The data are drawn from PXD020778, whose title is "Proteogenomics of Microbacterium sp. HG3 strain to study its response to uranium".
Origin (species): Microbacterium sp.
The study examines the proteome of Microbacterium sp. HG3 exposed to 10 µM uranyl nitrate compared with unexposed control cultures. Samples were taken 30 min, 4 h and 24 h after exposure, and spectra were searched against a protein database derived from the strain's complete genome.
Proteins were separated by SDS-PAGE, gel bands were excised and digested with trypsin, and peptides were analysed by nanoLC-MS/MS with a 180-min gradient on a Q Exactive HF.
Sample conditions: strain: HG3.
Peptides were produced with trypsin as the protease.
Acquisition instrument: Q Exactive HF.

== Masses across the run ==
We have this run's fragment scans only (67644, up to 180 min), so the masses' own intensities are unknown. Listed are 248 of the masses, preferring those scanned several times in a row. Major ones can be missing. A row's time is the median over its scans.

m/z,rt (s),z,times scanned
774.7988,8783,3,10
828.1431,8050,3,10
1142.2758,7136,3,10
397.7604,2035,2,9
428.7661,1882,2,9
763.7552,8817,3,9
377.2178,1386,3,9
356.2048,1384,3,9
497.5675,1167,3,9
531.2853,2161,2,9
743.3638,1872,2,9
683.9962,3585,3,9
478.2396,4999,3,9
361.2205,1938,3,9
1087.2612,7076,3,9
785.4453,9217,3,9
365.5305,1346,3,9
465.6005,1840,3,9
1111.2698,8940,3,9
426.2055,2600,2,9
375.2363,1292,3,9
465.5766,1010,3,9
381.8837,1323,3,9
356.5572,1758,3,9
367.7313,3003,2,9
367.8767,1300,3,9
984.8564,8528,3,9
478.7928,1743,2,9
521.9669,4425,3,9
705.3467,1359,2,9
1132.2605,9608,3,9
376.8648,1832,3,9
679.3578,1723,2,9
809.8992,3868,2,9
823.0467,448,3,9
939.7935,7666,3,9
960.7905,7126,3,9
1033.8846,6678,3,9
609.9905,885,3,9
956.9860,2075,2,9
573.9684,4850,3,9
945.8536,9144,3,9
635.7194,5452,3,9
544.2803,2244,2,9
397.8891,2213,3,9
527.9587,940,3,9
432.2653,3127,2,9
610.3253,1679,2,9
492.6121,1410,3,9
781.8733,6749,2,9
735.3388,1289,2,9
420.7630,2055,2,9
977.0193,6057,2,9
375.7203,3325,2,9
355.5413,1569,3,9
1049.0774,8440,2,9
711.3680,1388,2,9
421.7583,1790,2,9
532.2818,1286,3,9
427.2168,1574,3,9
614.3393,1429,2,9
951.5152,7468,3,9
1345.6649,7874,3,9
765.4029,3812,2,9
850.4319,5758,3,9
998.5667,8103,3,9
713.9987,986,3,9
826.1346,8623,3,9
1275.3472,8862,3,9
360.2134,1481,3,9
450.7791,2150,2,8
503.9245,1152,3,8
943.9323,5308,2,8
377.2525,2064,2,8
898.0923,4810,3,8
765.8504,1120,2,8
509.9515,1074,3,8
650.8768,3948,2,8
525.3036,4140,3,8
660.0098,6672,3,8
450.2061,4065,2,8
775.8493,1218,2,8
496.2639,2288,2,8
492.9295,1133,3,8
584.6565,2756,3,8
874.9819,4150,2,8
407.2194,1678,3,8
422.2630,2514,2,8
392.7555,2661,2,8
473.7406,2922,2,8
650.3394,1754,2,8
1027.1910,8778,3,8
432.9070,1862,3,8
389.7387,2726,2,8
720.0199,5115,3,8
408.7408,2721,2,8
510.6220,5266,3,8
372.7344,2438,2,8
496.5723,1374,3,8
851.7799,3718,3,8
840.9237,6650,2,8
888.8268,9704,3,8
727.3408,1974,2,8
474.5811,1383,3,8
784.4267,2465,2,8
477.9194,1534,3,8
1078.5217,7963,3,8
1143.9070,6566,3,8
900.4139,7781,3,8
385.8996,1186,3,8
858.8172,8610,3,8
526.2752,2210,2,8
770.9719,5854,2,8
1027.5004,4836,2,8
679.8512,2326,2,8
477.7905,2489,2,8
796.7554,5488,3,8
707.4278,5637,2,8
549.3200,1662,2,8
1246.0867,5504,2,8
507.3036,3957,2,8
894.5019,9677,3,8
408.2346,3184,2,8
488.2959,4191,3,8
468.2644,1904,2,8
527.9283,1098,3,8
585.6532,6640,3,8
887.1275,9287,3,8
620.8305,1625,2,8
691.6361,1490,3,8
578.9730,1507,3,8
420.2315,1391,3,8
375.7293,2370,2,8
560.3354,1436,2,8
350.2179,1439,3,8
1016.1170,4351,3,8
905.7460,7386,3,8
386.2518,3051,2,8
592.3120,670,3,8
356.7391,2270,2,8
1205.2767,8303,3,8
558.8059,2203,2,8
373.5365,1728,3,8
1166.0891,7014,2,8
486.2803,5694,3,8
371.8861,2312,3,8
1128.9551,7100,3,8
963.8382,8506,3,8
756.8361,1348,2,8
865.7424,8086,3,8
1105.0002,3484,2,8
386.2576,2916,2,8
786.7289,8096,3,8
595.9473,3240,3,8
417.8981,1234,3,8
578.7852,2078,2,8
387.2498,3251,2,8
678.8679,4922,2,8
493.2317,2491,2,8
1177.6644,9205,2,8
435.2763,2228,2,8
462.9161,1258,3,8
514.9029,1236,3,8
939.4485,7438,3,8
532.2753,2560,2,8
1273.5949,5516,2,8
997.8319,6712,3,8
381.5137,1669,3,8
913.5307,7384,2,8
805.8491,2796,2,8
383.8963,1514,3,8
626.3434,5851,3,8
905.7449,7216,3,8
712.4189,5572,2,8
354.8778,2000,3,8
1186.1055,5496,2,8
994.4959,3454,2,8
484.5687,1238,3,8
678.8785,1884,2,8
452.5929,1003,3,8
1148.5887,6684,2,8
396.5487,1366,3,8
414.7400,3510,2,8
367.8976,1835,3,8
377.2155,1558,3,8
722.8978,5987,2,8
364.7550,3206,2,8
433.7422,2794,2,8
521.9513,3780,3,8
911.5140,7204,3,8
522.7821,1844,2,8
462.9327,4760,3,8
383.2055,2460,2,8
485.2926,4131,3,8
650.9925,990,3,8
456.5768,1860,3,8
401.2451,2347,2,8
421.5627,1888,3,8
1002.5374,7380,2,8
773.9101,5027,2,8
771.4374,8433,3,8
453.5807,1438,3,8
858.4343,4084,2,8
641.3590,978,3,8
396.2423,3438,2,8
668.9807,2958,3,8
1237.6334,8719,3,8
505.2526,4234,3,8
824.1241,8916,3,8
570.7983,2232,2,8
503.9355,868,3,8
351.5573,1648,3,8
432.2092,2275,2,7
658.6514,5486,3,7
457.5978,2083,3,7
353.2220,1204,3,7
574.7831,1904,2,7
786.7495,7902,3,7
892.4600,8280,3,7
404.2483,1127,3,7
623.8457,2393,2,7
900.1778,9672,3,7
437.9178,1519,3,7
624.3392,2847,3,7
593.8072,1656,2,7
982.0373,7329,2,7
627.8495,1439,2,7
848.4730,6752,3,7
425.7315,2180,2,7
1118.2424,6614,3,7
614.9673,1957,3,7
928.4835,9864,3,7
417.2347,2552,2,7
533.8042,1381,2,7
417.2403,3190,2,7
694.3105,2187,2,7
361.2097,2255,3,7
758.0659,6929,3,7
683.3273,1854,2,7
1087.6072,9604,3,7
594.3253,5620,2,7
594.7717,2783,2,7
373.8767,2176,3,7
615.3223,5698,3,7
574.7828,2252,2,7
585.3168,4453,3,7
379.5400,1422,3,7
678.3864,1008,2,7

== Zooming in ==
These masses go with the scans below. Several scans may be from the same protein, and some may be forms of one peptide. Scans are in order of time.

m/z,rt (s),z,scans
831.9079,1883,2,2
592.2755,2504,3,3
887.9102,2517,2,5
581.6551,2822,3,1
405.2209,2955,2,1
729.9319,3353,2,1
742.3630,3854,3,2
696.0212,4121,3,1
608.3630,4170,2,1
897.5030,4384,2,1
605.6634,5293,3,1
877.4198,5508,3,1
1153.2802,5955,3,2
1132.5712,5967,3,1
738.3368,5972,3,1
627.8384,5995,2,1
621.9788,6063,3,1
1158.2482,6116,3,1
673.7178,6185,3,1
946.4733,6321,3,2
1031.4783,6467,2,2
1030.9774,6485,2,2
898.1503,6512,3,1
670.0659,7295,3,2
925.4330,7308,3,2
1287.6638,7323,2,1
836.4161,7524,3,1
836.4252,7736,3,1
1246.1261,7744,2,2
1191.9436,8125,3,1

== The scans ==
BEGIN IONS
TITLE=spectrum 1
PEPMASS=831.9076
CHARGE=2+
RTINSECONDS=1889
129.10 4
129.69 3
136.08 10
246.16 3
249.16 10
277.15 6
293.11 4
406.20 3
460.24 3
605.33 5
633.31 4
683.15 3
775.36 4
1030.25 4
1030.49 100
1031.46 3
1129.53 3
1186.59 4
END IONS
Assigned peaks: {"immonium Y": 136.08, "y2+": 246.16, "a2+": 249.16, "b2+": 277.15, "int YE": 293.11, "b3+": 406.20, "y11+": 1030.49, "y13+": 1186.59}
First choice: LYEAGVPGTGQSAGEAR
Reliability: 90%
Not ruled out: -

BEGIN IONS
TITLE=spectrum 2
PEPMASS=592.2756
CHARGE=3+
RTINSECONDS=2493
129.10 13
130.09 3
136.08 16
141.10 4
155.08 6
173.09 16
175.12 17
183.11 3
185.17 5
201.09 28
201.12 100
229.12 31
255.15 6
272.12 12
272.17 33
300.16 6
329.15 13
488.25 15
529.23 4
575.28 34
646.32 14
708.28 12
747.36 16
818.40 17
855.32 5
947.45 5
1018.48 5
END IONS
Assigned peaks: {"int AT-H2O": 155.08, "int AT": 173.09, "y1+": 175.12, "int AE": 201.09, "a2+": 201.12, "b2+": 229.12, "y2-NH3+": 255.15, "int AEA": 272.12, "y2+": 272.17, "b3+": 300.16, "int AEQ": 329.15, "y4+": 488.25, "y5+": 575.28, "y6+": 646.32, "y7+": 747.36, "y8+": 818.40, "y9+": 947.45, "y10+": 1018.48}
First choice: DIAEAEQAEATASSEPR
Reliability: 99%
Not ruled out: -

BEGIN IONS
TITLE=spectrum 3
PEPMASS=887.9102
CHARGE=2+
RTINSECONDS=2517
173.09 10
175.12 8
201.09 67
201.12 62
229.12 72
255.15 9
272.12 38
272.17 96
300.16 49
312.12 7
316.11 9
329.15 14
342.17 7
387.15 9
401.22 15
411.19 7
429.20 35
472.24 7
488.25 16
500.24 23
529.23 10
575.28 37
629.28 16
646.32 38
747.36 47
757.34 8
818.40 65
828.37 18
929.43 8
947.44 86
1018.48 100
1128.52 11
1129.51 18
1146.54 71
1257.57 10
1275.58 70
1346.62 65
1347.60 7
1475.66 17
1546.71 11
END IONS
Same neutral mass as scan 2, in a different charge state and at about the same time. The peaks in common include that scan's y2+, y4+, y5+, y6+, y7+, y8+, y9+ and y10+.
Assigned peaks: {"int AT": 173.09, "y1+": 175.12, "int AE": 201.09, "a2+": 201.12, "b2+": 229.12, "y2-NH3+": 255.15, "int AEA": 272.12, "y2+": 272.17, "b3+": 300.16, "int AEQ": 329.15, "y3+": 401.22, "b4-H2O+": 411.19, "b4+": 429.20, "a5+": 472.24, "y4+": 488.25, "b5+": 500.24, "y5+": 575.28, "b6+": 629.28, "y6+": 646.32, "y7+": 747.36, "b7+": 757.34, "y8+": 818.40, "b8+": 828.37, "y9-H2O+": 929.43, "y9+": 947.44, "y10+": 1018.48, "y11-H2O+": 1128.52, "b11+": 1129.51, "y11+": 1146.54, "y12-H2O+": 1257.57, "y12+": 1275.58, "y13+": 1346.62, "y14+": 1475.66, "y15+": 1546.71}
First choice: DIAEAEQAEATASSEPR
Reliability: 99%
Not ruled out: -

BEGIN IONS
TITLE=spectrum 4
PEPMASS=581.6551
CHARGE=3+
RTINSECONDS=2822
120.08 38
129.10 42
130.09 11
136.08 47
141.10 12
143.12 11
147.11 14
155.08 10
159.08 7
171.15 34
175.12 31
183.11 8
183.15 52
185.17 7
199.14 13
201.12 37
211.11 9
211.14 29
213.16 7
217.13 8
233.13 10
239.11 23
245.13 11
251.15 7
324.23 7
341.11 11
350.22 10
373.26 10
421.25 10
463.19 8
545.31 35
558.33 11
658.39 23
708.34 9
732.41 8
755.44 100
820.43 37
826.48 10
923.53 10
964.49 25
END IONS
Assigned peaks: {"y1+": 175.12, "a2+": 185.17, "b2+": 213.16, "b3+": 350.22, "y3+": 373.26, "b4+": 421.25, "y5+": 545.31, "y6+": 658.39, "y7+": 755.44, "b8+": 820.43, "y8+": 826.48, "y9+": 923.53}
First choice: VLHAVDQGPAPLGDVVR
Reliability: 99%
Not ruled out: -

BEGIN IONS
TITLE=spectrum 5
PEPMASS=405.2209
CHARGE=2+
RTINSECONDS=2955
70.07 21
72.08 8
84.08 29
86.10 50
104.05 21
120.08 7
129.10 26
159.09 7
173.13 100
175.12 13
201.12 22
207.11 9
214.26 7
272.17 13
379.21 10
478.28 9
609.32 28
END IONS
Assigned peaks: {"immonium V": 72.08, "immonium L/I": 86.10, "immonium M": 104.05, "immonium F": 120.08, "a2+": 173.13, "y1+": 175.12, "b2+": 201.12, "y3+": 379.21, "y4+": 478.28, "y5+": 609.32}
First choice: SLMVGFR
Reliability: 99%
Not ruled out: -
From: NAD(+) diphosphatase (nudC, A0AAD3X5R6, Microbacterium maritypicum)

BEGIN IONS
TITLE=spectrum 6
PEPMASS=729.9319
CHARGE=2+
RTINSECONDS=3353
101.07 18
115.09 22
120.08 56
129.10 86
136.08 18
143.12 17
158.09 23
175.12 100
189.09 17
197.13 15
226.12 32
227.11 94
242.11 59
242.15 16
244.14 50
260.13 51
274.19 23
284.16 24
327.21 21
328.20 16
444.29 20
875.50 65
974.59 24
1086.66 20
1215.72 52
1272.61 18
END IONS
Assigned peaks: {"immonium Q": 101.07, "immonium F": 120.08, "y1-NH3+": 158.09, "y1+": 175.12, "b2-NH3+": 227.11, "b2+": 244.14, "y3-NH3+": 328.20, "y4+": 444.29, "y8+": 875.50, "y9+": 974.59, "y11+": 1215.72}
First choice: SRIQVFQGVVIGR
Reliability: 90%
Not ruled out: -
From: Large ribosomal subunit protein bL19 (rplS, A0A4Y4B2M0, Microbacterium maritypicum)

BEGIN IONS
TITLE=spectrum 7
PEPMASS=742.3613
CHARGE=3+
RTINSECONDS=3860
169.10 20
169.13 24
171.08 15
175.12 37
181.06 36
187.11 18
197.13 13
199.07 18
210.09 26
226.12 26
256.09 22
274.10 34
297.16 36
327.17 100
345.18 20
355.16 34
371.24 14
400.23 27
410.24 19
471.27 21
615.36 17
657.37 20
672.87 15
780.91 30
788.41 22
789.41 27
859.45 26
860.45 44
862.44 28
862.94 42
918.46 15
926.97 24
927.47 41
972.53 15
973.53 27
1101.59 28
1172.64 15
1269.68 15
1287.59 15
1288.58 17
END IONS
Assigned peaks: {"y1+": 175.12, "b2-H2O+": 199.07, "b3-H2O+": 256.09, "b3+": 274.10, "b4-H2O+": 355.16, "y3+": 371.24, "y12++": 615.36, "y13++": 672.87, "y15++": 780.91, "y16++": 862.44, "y16++ 13C": 862.94, "y17-NH3++": 918.46, "y17++": 926.97, "y17++ 13C": 927.47}
First choice: ESGVEYTDDAALFAATGRPVR
Reliability: 90%
Not ruled out: -

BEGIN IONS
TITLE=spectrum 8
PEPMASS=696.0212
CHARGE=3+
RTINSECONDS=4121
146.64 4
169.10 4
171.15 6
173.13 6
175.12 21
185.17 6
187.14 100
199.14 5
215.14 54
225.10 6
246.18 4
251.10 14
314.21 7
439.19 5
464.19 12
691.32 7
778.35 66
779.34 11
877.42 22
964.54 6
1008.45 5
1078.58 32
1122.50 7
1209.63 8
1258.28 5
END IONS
Assigned peaks: {"int VV-CO": 171.15, "y1+": 175.12, "a2+": 187.14, "int VV": 199.14, "b2+": 215.14, "int SH": 225.10, "b3+": 314.21, "int VSHD": 439.19, "y3+": 464.19, "y5+": 691.32, "y6+": 778.35, "y13-NH3++": 779.34, "y7+": 877.42, "b9+": 964.54, "y8+": 1008.45, "b10+": 1078.58, "y9+": 1122.50, "b11+": 1209.63}
First choice: TLVVVSHDLNMVSNLC[+57.0215]ER
Reliability: 99%
Not ruled out: -

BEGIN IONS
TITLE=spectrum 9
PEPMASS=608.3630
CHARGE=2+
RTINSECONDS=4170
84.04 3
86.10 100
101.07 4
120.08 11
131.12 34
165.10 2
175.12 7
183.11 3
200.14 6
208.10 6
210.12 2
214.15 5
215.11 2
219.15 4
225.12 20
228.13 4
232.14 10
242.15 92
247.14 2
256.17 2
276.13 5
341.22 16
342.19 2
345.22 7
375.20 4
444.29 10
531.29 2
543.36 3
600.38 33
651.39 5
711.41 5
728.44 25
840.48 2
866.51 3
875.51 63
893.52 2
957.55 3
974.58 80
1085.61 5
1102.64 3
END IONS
Compared with scan 6, the neutral mass is about 243.14 Da lighter. Shared peaks include that scan's y1+, y4+, y8+ and y9+.
Assigned peaks: {"immonium Q-NH3": 84.04, "immonium L/I": 86.10, "immonium Q": 101.07, "immonium F": 120.08, "y1+": 175.12, "int QV-CO": 200.14, "a2+": 214.15, "y2-NH3+": 215.11, "int VF-CO": 219.15, "b2-NH3+": 225.12, "int QV": 228.13, "y2+": 232.14, "b2+": 242.15, "int VF": 247.14, "int GVV": 256.17, "int FQ": 276.13, "b3+": 341.22, "y3+": 345.22, "int QVF": 375.20, "y4+": 444.29, "y5+": 543.36, "y6+": 600.38, "y7-NH3+": 711.41, "y7+": 728.44, "y8+": 875.51, "y9-NH3+": 957.55, "y9+": 974.58, "y10-NH3+": 1085.61, "y10+": 1102.64}
First choice: IQVFQGVVIGR
Reliability: 99%
Not ruled out: -
From: Large ribosomal subunit protein bL19 (rplS, A0A4Y4B2M0, Microbacterium maritypicum)

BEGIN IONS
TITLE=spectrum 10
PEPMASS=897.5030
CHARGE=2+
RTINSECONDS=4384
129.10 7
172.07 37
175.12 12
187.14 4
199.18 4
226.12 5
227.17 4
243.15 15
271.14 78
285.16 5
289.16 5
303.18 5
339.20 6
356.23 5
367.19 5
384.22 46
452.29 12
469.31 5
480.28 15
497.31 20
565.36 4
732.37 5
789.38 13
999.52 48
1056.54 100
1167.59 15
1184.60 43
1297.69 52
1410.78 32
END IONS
Assigned peaks: {"b2+": 172.07, "y1+": 175.12, "int II-CO": 199.18, "int II": 227.17, "a3+": 243.15, "b3+": 271.14, "y2+": 289.16, "a4+": 356.23, "b4-NH3+": 367.19, "b4+": 384.22, "a5+": 469.31, "b5-NH3+": 480.28, "b5+": 497.31, "y7+": 732.37, "y8+": 789.38, "y10+": 999.52, "y11+": 1056.54, "y12-NH3+": 1167.59, "y12+": 1184.60, "y13+": 1297.69, "y14+": 1410.78}
First choice: GNVIILQGPLGGSGEINR
Reliability: 90%
Not ruled out: -

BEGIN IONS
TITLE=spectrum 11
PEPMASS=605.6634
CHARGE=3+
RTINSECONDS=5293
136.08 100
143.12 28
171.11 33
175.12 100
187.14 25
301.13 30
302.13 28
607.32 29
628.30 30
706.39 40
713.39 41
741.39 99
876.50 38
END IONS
Assigned peaks: {"int GI-CO": 143.12, "int GI": 171.11, "y1+": 175.12, "y5+": 607.32, "b6+": 628.30, "y6+": 706.39, "a7+": 713.39, "b7+": 741.39, "y8+": 876.50}
First choice: DLRDAGIPTGLVTMSLR
Reliability: 90%
Not ruled out: -

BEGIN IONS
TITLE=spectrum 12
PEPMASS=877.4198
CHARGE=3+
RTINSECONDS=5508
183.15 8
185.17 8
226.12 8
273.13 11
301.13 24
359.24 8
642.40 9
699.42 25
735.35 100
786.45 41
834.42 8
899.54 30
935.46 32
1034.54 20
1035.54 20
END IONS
Assigned peaks: {"int GPA": 226.12, "a2+": 273.13, "b2+": 301.13, "y7+": 735.35, "y8+": 834.42, "y9+": 935.46, "y10+": 1034.54, "y10+ 13C": 1035.54}
First choice: NWSEVAEYGVGPASM[+15.9949]VTVPASSMSR selected as M+2
Reliability: 60%
Not ruled out: -

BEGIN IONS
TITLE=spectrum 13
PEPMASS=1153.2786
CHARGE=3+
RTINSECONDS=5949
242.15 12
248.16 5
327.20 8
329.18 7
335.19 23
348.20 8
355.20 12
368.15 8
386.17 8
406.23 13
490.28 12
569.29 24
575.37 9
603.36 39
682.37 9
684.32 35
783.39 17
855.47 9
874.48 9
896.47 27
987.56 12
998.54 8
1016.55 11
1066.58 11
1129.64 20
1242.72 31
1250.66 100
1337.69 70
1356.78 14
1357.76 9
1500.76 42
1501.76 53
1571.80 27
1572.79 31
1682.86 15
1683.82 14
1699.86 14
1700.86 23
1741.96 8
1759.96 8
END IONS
Assigned peaks: {"int IQ": 242.15, "y2+": 248.16, "int INT": 329.18, "y3+": 335.19, "int LPH": 348.20, "int PSGI": 355.20, "y4+": 406.23, "b5+": 490.28, "y5+": 569.29, "a6+": 575.37, "b6+": 603.36, "y6+": 684.32, "y7+": 783.39, "y8+": 896.47, "b11-H2O+": 998.54, "b11+": 1016.55, "y10+": 1066.58, "b12+": 1129.64, "b13+": 1242.72, "y12+": 1250.66, "y13+": 1337.69, "b14+": 1356.78, "y14+": 1500.76, "y14+ 13C": 1501.76, "y15+": 1571.80, "y16+": 1699.86, "y16+ 13C": 1700.86, "b18-NH3+": 1741.96}
First choice: AALPHLPAGSTIINTTSIQAYSPSGILVDYASTK
Reliability: 99%
Not ruled out: -

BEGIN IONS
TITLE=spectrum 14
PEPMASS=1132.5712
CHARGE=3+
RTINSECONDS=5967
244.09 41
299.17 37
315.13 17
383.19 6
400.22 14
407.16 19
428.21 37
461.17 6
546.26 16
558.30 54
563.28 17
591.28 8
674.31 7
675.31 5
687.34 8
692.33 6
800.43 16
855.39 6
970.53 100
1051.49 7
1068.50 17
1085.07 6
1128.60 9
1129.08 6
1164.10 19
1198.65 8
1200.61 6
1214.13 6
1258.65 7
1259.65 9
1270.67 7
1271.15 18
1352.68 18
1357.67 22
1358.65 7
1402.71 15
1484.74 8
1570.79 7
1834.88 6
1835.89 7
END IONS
Assigned peaks: {"int NE": 244.09, "b3+": 299.17, "int ANE": 315.13, "a4+": 400.22, "int NEY": 407.16, "b4+": 428.21, "y5+": 558.30, "a5+": 563.28, "b5+": 591.28, "b6-H2O+": 674.31, "b6-NH3+": 675.31, "y6+": 687.34, "b6+": 692.33, "y7+": 800.43, "b7+": 855.39, "y9+": 970.53, "y20++": 1085.07, "y21++": 1128.60, "y22++": 1164.10, "y11+": 1198.65, "y24++": 1271.15, "y25++": 1352.68, "y27++": 1484.74}
First choice: LANEYTYDVASPFLAAERGELDGIIEPANTR
Reliability: 70%
Not ruled out: LANEYTYNVASPFLAAERGELDGIIEPANTR selected as M+1 (prob. 20%)

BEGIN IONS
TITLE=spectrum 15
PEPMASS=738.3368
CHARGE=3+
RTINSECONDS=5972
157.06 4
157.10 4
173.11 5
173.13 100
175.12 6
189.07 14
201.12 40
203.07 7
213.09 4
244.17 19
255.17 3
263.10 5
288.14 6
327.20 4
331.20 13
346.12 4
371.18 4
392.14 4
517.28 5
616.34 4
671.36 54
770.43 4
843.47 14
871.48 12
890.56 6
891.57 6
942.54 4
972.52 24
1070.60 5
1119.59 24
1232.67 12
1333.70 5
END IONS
Assigned peaks: nothing assigned
First choice: none found
Several fragments fit a peptide of similar m/z: TVMGVFDETLFTTVPHVYR [z=3] - y1+ 175.12, b2+ 201.12, y5+ 671.36, y6+ 770.43, y7+ 871.48, y8+ 972.52, y9+ 1119.59

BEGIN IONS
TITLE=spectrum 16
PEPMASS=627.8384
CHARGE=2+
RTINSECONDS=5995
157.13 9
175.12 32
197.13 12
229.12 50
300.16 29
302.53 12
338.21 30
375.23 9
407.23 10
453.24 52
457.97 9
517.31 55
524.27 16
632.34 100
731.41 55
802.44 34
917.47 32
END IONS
Assigned peaks: {"y1+": 175.12, "a2+": 197.13, "int LD": 229.12, "int LDA": 300.16, "b3+": 338.21, "y3+": 375.23, "b4+": 453.24, "y5+": 517.31, "b5+": 524.27, "y6+": 632.34, "y7+": 731.41, "y8+": 802.44, "y9+": 917.47}
First choice: [-17.0265]-QILDAVDAASLR
Reliability: 99%
Not ruled out: -
From: Large ribosomal subunit protein bL19 (rplS, A0A4Y4B2M0, Microbacterium maritypicum)

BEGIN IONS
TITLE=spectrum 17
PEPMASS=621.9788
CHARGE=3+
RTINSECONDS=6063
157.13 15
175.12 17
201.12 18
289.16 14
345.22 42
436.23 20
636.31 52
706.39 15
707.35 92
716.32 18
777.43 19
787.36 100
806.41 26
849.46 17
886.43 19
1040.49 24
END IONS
Assigned peaks: {"y1+": 175.12, "int TV": 201.12, "y3+": 289.16, "y4+": 436.23, "y6+": 636.31, "y7+": 707.35, "b6+": 716.32, "b7+": 787.36, "y8+": 806.41, "b8+": 886.43, "b10-H2O+": 1040.49}
First choice: DRTLDDAVATVAAEFGGR
Reliability: 99%
Not ruled out: -

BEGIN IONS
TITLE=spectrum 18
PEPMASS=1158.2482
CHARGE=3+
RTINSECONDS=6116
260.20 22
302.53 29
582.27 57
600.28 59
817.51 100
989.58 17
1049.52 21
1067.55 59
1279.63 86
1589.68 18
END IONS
Assigned peaks: {"y2+": 260.20, "b5-H2O+": 582.27, "b5+": 600.28, "y7+": 817.51, "y9+": 989.58, "b10+": 1067.55, "b12+": 1279.63}
First choice: HVDTFPGLTVPDPSYHGASYTAAVGDPLAYIIK
Reliability: 60%
Not ruled out: -

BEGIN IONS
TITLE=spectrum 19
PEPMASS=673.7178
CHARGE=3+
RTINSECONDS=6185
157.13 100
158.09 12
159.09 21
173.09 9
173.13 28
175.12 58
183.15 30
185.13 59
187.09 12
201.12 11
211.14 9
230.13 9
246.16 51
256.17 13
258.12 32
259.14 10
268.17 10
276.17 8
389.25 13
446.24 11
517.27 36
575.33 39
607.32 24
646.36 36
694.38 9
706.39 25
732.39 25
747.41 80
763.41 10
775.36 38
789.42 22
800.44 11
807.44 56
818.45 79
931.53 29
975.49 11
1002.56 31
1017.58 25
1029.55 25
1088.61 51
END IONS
Assigned peaks: {"a2+": 157.13, "y1-NH3+": 158.09, "immonium W": 159.09, "int AT": 173.09, "int VT-CO": 173.13, "y1+": 175.12, "int PI-CO": 183.15, "b2+": 185.13, "int VT": 201.12, "int PI": 211.14, "int AW-CO": 230.13, "b3+": 256.17, "int AW": 258.12, "y2-NH3+": 259.14, "y2+": 276.17, "y3+": 389.25, "y4+": 575.33, "b6+": 607.32, "y5+": 646.36, "b7+": 706.39, "y6+": 747.41, "b8-H2O+": 789.42, "y7-H2O+": 800.44, "b8+": 807.44, "y7+": 818.45, "y8+": 931.53, "y9+": 1002.56, "b10+": 1017.58, "b11+": 1088.61}
First choice: LAAVHDVTPIAIATAWITR
Reliability: 99%
Not ruled out: -

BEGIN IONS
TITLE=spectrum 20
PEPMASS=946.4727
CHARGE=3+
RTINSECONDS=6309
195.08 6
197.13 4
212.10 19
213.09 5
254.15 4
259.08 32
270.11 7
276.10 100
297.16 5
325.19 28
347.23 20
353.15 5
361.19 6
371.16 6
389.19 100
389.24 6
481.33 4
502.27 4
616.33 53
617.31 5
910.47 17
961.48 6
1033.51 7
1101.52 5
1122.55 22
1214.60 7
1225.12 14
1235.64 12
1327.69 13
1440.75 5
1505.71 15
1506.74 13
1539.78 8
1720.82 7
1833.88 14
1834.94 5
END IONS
Assigned peaks: {"b2-CH4SO+": 212.10, "int PD": 213.09, "b2-NH3+": 259.08, "int PGD": 270.11, "b2+": 276.10, "b3-CH4SO+": 325.19, "y3+": 347.23, "a3+": 361.19, "b3+": 389.19, "b4+": 502.27, "y6+": 616.33, "y8+": 910.47, "y10+": 1122.55, "y23++": 1225.12, "y11+": 1235.64}
First choice: M[+15.9949]QILDAVDAASLRSDIPDFFPGDTVK
Reliability: 90%
Not ruled out: -
From: Large ribosomal subunit protein bL19 (rplS, A0A4Y4B2M0, Microbacterium maritypicum)

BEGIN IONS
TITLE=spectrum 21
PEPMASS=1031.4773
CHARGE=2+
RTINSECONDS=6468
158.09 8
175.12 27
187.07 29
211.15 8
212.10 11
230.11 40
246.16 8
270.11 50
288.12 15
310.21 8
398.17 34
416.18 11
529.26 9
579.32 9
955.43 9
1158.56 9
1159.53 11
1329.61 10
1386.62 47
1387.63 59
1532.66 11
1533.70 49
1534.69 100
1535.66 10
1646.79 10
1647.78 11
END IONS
Assigned peaks: {"y1-NH3+": 158.09, "y1+": 175.12, "b2+": 187.07, "int TQ-H2O": 212.10, "int TQ": 230.11, "y2+": 246.16, "b3-H2O+": 270.11, "b3+": 288.12, "b4-H2O+": 398.17, "b4+": 416.18, "b5+": 529.26, "y5+": 579.32, "y12+": 1329.61, "y13+": 1386.62, "y13+ 13C": 1387.63, "y14+": 1533.70, "y15+": 1646.79, "y15+ 13C": 1647.78}
First choice: DATQIFGGN[+0.9840]GFMNEFSVAR
Reliability: 65%
Not ruled out: DATQIFGGNGFMN[+0.9840]EFSVAR (prob. 20%)

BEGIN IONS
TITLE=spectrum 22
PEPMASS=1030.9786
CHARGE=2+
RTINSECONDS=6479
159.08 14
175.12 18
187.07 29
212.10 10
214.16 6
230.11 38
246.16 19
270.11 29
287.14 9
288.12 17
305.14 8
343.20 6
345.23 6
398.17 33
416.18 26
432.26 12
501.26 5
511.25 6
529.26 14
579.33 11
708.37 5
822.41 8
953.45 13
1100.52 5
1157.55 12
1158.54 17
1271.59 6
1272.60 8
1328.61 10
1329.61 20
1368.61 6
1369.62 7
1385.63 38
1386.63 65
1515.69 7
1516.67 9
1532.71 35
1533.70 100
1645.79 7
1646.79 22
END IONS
Assigned peaks: {"a2+": 159.08, "y1+": 175.12, "b2+": 187.07, "int TQ-H2O": 212.10, "int TQ": 230.11, "y2+": 246.16, "b3-H2O+": 270.11, "b3+": 288.12, "int TQI": 343.20, "y3+": 345.23, "b4-H2O+": 398.17, "b4+": 416.18, "y4+": 432.26, "a5+": 501.26, "b5-H2O+": 511.25, "b5+": 529.26, "y5+": 579.33, "y6+": 708.37, "y7+": 822.41, "y8+": 953.45, "y9+": 1100.52, "y10+": 1157.55, "y11+": 1271.59, "y11+ 13C": 1272.60, "y12+": 1328.61, "y13-NH3+": 1368.61, "y13-NH3+ 13C": 1369.62, "y13+": 1385.63, "y14+": 1532.71, "y15+": 1645.79}
First choice: DATQIFGGNGFMNEFSVAR
Reliability: 99%
Not ruled out: -

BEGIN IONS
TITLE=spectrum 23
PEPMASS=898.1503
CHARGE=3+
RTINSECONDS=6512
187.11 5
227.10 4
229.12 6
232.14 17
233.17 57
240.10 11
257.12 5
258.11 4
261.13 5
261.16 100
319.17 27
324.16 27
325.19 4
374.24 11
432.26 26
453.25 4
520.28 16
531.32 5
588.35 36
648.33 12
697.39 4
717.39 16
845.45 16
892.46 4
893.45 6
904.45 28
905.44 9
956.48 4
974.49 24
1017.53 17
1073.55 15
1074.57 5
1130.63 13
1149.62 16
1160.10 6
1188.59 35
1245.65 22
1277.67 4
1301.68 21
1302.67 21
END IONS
Assigned peaks: {"int PE": 227.10, "int ID": 229.12, "y2+": 232.14, "a2+": 233.17, "int QE-H2O": 240.10, "int QQ": 257.12, "int QE": 258.11, "b2+": 261.16, "y3+": 319.17, "int PPE": 324.16, "b3+": 374.24, "y4+": 432.26, "int PVQQ": 453.25, "int PPEPV": 520.28, "y5+": 531.32, "y6+": 588.35, "int PPEPVQ": 648.33, "b6+": 697.39, "y7+": 717.39, "y8+": 845.45, "precursor-NH3+++": 892.46, "y9-H2O+": 956.48, "y9+": 974.49, "y10+": 1073.55, "b10+": 1149.62, "y21++": 1160.10, "y11+": 1188.59, "y12+": 1301.68}
First choice: LFIPPEPVQQEIIDVEQEGVLSGR
Reliability: 60%
Not ruled out: LFIPPEPVQQQIIDVEQEGVLSGR selected as M+1 (prob. 25%)

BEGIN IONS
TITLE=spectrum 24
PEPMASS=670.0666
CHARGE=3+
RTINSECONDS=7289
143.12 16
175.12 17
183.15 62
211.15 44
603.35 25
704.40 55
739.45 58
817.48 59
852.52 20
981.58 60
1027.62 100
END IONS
Assigned peaks: {"y1+": 175.12, "int PL-CO": 183.15, "int PL": 211.15, "y5+": 603.35, "y6+": 704.40, "b7+": 739.45, "y7+": 817.48, "b9+": 981.58, "y9+": 1027.62}
First choice: DRLALLGLEPLLTELSVR
Reliability: 90%
Not ruled out: -

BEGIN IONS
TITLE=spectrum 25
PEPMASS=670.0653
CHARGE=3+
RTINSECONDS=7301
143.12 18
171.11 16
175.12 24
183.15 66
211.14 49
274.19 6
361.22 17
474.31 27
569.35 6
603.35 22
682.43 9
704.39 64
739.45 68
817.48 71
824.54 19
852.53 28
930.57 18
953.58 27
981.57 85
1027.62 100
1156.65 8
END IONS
Same precursor as scan 24 and at about the same time. The peaks in common include that scan's b7+, b9+, y1+, y5+, y6+, y7+ and y9+.
Assigned peaks: {"int LG-CO": 143.12, "int LG": 171.11, "y1+": 175.12, "int PL-CO": 183.15, "int PL": 211.14, "y2+": 274.19, "y3+": 361.22, "y4+": 474.31, "b5+": 569.35, "y5+": 603.35, "b6+": 682.43, "y6+": 704.39, "b7+": 739.45, "y7+": 817.48, "a8+": 824.54, "b8+": 852.53, "y8+": 930.57, "a9+": 953.58, "b9+": 981.57, "y9+": 1027.62, "y10+": 1156.65}
First choice: DRLALLGLEPLLTELSVR
Reliability: 99%
Not ruled out: -

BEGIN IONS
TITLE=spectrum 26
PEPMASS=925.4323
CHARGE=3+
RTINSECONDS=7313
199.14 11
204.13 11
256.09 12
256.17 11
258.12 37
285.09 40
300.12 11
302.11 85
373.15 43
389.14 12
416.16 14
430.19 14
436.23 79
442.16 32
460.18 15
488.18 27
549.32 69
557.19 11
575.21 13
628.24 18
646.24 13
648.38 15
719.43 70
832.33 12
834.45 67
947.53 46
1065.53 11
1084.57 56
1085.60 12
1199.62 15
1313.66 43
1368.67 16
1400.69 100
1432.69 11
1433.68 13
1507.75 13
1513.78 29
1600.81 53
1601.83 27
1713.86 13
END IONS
Assigned peaks: {"int AW": 258.12, "int WD": 302.11, "b3+": 373.15, "int WDS": 389.14, "int WND": 416.16, "int NDLS": 430.19, "y4+": 436.23, "a4+": 460.18, "b4+": 488.18, "y5+": 549.32, "b5-H2O+": 557.19, "b5+": 575.21, "b6-H2O+": 628.24, "b6+": 646.24, "y6+": 648.38, "y7+": 719.43, "b7+": 832.33, "y8+": 834.45, "y9+": 947.53, "y11+": 1199.62, "y12+": 1313.66, "y13+": 1400.69, "y14+": 1513.78, "y15+": 1600.81}
First choice: DAWDSAWNDLSLSNDHLDAVIGGFR
Reliability: 98%
Not ruled out: -

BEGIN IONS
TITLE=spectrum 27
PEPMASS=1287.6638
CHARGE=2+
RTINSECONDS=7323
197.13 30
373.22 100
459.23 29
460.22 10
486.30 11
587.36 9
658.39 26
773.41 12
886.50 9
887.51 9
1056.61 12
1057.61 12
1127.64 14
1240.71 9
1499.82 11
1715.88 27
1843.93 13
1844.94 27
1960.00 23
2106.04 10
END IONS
Assigned peaks: nothing assigned
First choice: unknown
Several fragments fit a peptide of similar m/z: VATPVFDGASEEEIAGLLDATIPTR [z=2] - y3+ 373.22, y4+ 486.30, y7+ 773.41, y8+ 886.50, y10+ 1056.61, y11+ 1127.64

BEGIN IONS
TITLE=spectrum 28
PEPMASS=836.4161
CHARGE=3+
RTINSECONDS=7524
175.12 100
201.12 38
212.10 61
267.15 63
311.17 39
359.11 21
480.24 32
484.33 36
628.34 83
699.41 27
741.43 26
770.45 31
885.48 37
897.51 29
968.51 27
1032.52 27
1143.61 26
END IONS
Assigned peaks: {"y1+": 175.12, "int VT": 201.12, "int PN": 212.10, "a2+": 267.15, "int PNV": 311.17, "y4+": 484.33, "y6+": 699.41, "y7+": 770.45, "y8+": 885.48, "y9-CH4SO+": 968.51, "y9+": 1032.52}
First choice: FFPNVTDVAGQLWM[+15.9949]DANTPLVR
Reliability: 90%
Not ruled out: -

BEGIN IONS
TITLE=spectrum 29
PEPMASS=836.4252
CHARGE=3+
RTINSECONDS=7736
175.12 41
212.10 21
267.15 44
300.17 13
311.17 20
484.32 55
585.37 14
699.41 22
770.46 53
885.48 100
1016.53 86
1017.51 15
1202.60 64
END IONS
Assigned peaks: {"y1+": 175.12, "a2+": 267.15, "y4+": 484.32, "y5+": 585.37, "y6+": 699.41, "y7+": 770.46, "y8+": 885.48, "y9+": 1016.53, "y10+": 1202.60}
First choice: FFP[+15.9949]NVTDVAGQLWMDANTPLVR
Reliability: 50%
Not ruled out: FFPNVTDVAGQLWM[+15.9949]DANTPLVR (prob. 40%)

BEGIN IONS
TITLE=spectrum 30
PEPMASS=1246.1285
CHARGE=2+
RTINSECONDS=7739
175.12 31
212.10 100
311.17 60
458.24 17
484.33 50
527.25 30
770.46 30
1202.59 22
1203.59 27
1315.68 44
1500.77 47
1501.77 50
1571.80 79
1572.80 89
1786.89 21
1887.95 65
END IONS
Against scan 28, this peptide measures about 15.98 Da lighter. Shared peaks include that scan's y1+, y4+ and y7+.
Assigned peaks: {"y1+": 175.12, "int PNV": 311.17, "int FPNV": 458.24, "y4+": 484.33, "int PNVTD": 527.25, "y7+": 770.46, "y10+": 1202.59, "y10+ 13C": 1203.59, "y11+": 1315.68, "y13+": 1500.77, "y13+ 13C": 1501.77, "y14+": 1571.80, "y14+ 13C": 1572.80}
First choice: FFPNVTDVAGQLWMDANTPLVR
Reliability: 90%
Not ruled out: -

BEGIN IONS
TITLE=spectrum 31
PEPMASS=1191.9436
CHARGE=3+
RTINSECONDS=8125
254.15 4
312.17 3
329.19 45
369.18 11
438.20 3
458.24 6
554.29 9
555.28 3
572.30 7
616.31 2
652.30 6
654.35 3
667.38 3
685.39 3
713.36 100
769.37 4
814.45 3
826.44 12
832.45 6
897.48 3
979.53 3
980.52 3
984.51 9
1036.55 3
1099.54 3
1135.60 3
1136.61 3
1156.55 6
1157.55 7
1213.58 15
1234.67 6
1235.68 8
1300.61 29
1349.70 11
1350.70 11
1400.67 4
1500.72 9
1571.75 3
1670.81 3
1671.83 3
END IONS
Assigned peaks: {"y3-NH3+": 312.17, "y3+": 329.19, "int PAAE": 369.18, "y4+": 458.24, "b7-H2O+": 554.29, "b7+": 572.30, "y6+": 616.31, "b8-H2O+": 667.38, "b8+": 685.39, "y7+": 713.36, "b9-H2O+": 814.45, "y8+": 826.44, "b9+": 832.45, "y9+": 897.48, "b10+": 979.53, "y10+": 984.51, "b11+": 1036.55, "y11+": 1099.54, "b12+": 1135.60, "y12+": 1156.55, "y12+ 13C": 1157.55, "y13+": 1213.58, "b13+": 1234.67, "b13+ 13C": 1235.68, "y14+": 1300.61, "b14+": 1349.70, "b14+ 13C": 1350.70, "y16+": 1500.72, "y17+": 1571.75, "y18+": 1670.81}
First choice: LGSGASVLFFGVVDPAAESVVATVSGGDSALPGTEPGR
Reliability: 99%
Not ruled out: -

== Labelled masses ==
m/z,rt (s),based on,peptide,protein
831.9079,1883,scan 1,LYEAGVPGTGQSAGEAR,-
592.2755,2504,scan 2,DIAEAEQAEATASSEPR,-
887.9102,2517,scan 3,DIAEAEQAEATASSEPR,-
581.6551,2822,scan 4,VLHAVDQGPAPLGDVVR,-
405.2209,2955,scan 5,SLMVGFR,nudC
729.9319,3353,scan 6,SRIQVFQGVVIGR,rplS
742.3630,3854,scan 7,ESGVEYTDDAALFAATGRPVR,-
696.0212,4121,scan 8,TLVVVSHDLNMVSNLC[+57.0215]ER,-
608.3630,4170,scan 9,IQVFQGVVIGR,rplS
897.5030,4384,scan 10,GNVIILQGPLGGSGEINR,-
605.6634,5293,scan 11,DLRDAGIPTGLVTMSLR,-
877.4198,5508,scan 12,NWSEVAEYGVGPASM[+15.9949]VTVPASSMSR selected as M+2 (uncertain),-
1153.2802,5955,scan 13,AALPHLPAGSTIINTTSIQAYSPSGILVDYASTK,-
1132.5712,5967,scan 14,LANEYTYDVASPFLAAERGELDGIIEPANTR (uncertain),-
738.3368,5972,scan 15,no label,-
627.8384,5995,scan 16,[-17.0265]-QILDAVDAASLR,rplS
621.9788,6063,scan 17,DRTLDDAVATVAAEFGGR,-
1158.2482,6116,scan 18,HVDTFPGLTVPDPSYHGASYTAAVGDPLAYIIK (uncertain),-
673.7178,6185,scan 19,LAAVHDVTPIAIATAWITR,-
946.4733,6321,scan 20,M[+15.9949]QILDAVDAASLRSDIPDFFPGDTVK,rplS
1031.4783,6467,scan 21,DATQIFGGN[+0.9840]GFMNEFSVAR (uncertain),-
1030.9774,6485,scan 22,DATQIFGGNGFMNEFSVAR,-
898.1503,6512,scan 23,LFIPPEPVQQEIIDVEQEGVLSGR (uncertain),-
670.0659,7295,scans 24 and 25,DRLALLGLEPLLTELSVR,-
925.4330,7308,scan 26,DAWDSAWNDLSLSNDHLDAVIGGFR,-
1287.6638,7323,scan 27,no label,-
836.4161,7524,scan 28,FFPNVTDVAGQLWM[+15.9949]DANTPLVR,-
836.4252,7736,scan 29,FFP[+15.9949]NVTDVAGQLWMDANTPLVR (site uncertain),-
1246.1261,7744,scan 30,FFPNVTDVAGQLWMDANTPLVR,-
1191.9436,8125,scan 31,LGSGASVLFFGVVDPAAESVVATVSGGDSALPGTEPGR,-

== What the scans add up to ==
- Scans 6, 9, 16 and 20: 4 peptides of Large ribosomal subunit protein bL19 (rplS, A0A4Y4B2M0, Microbacterium maritypicum). These scans cover residues 7-32 and 43-55 of its 121 residues.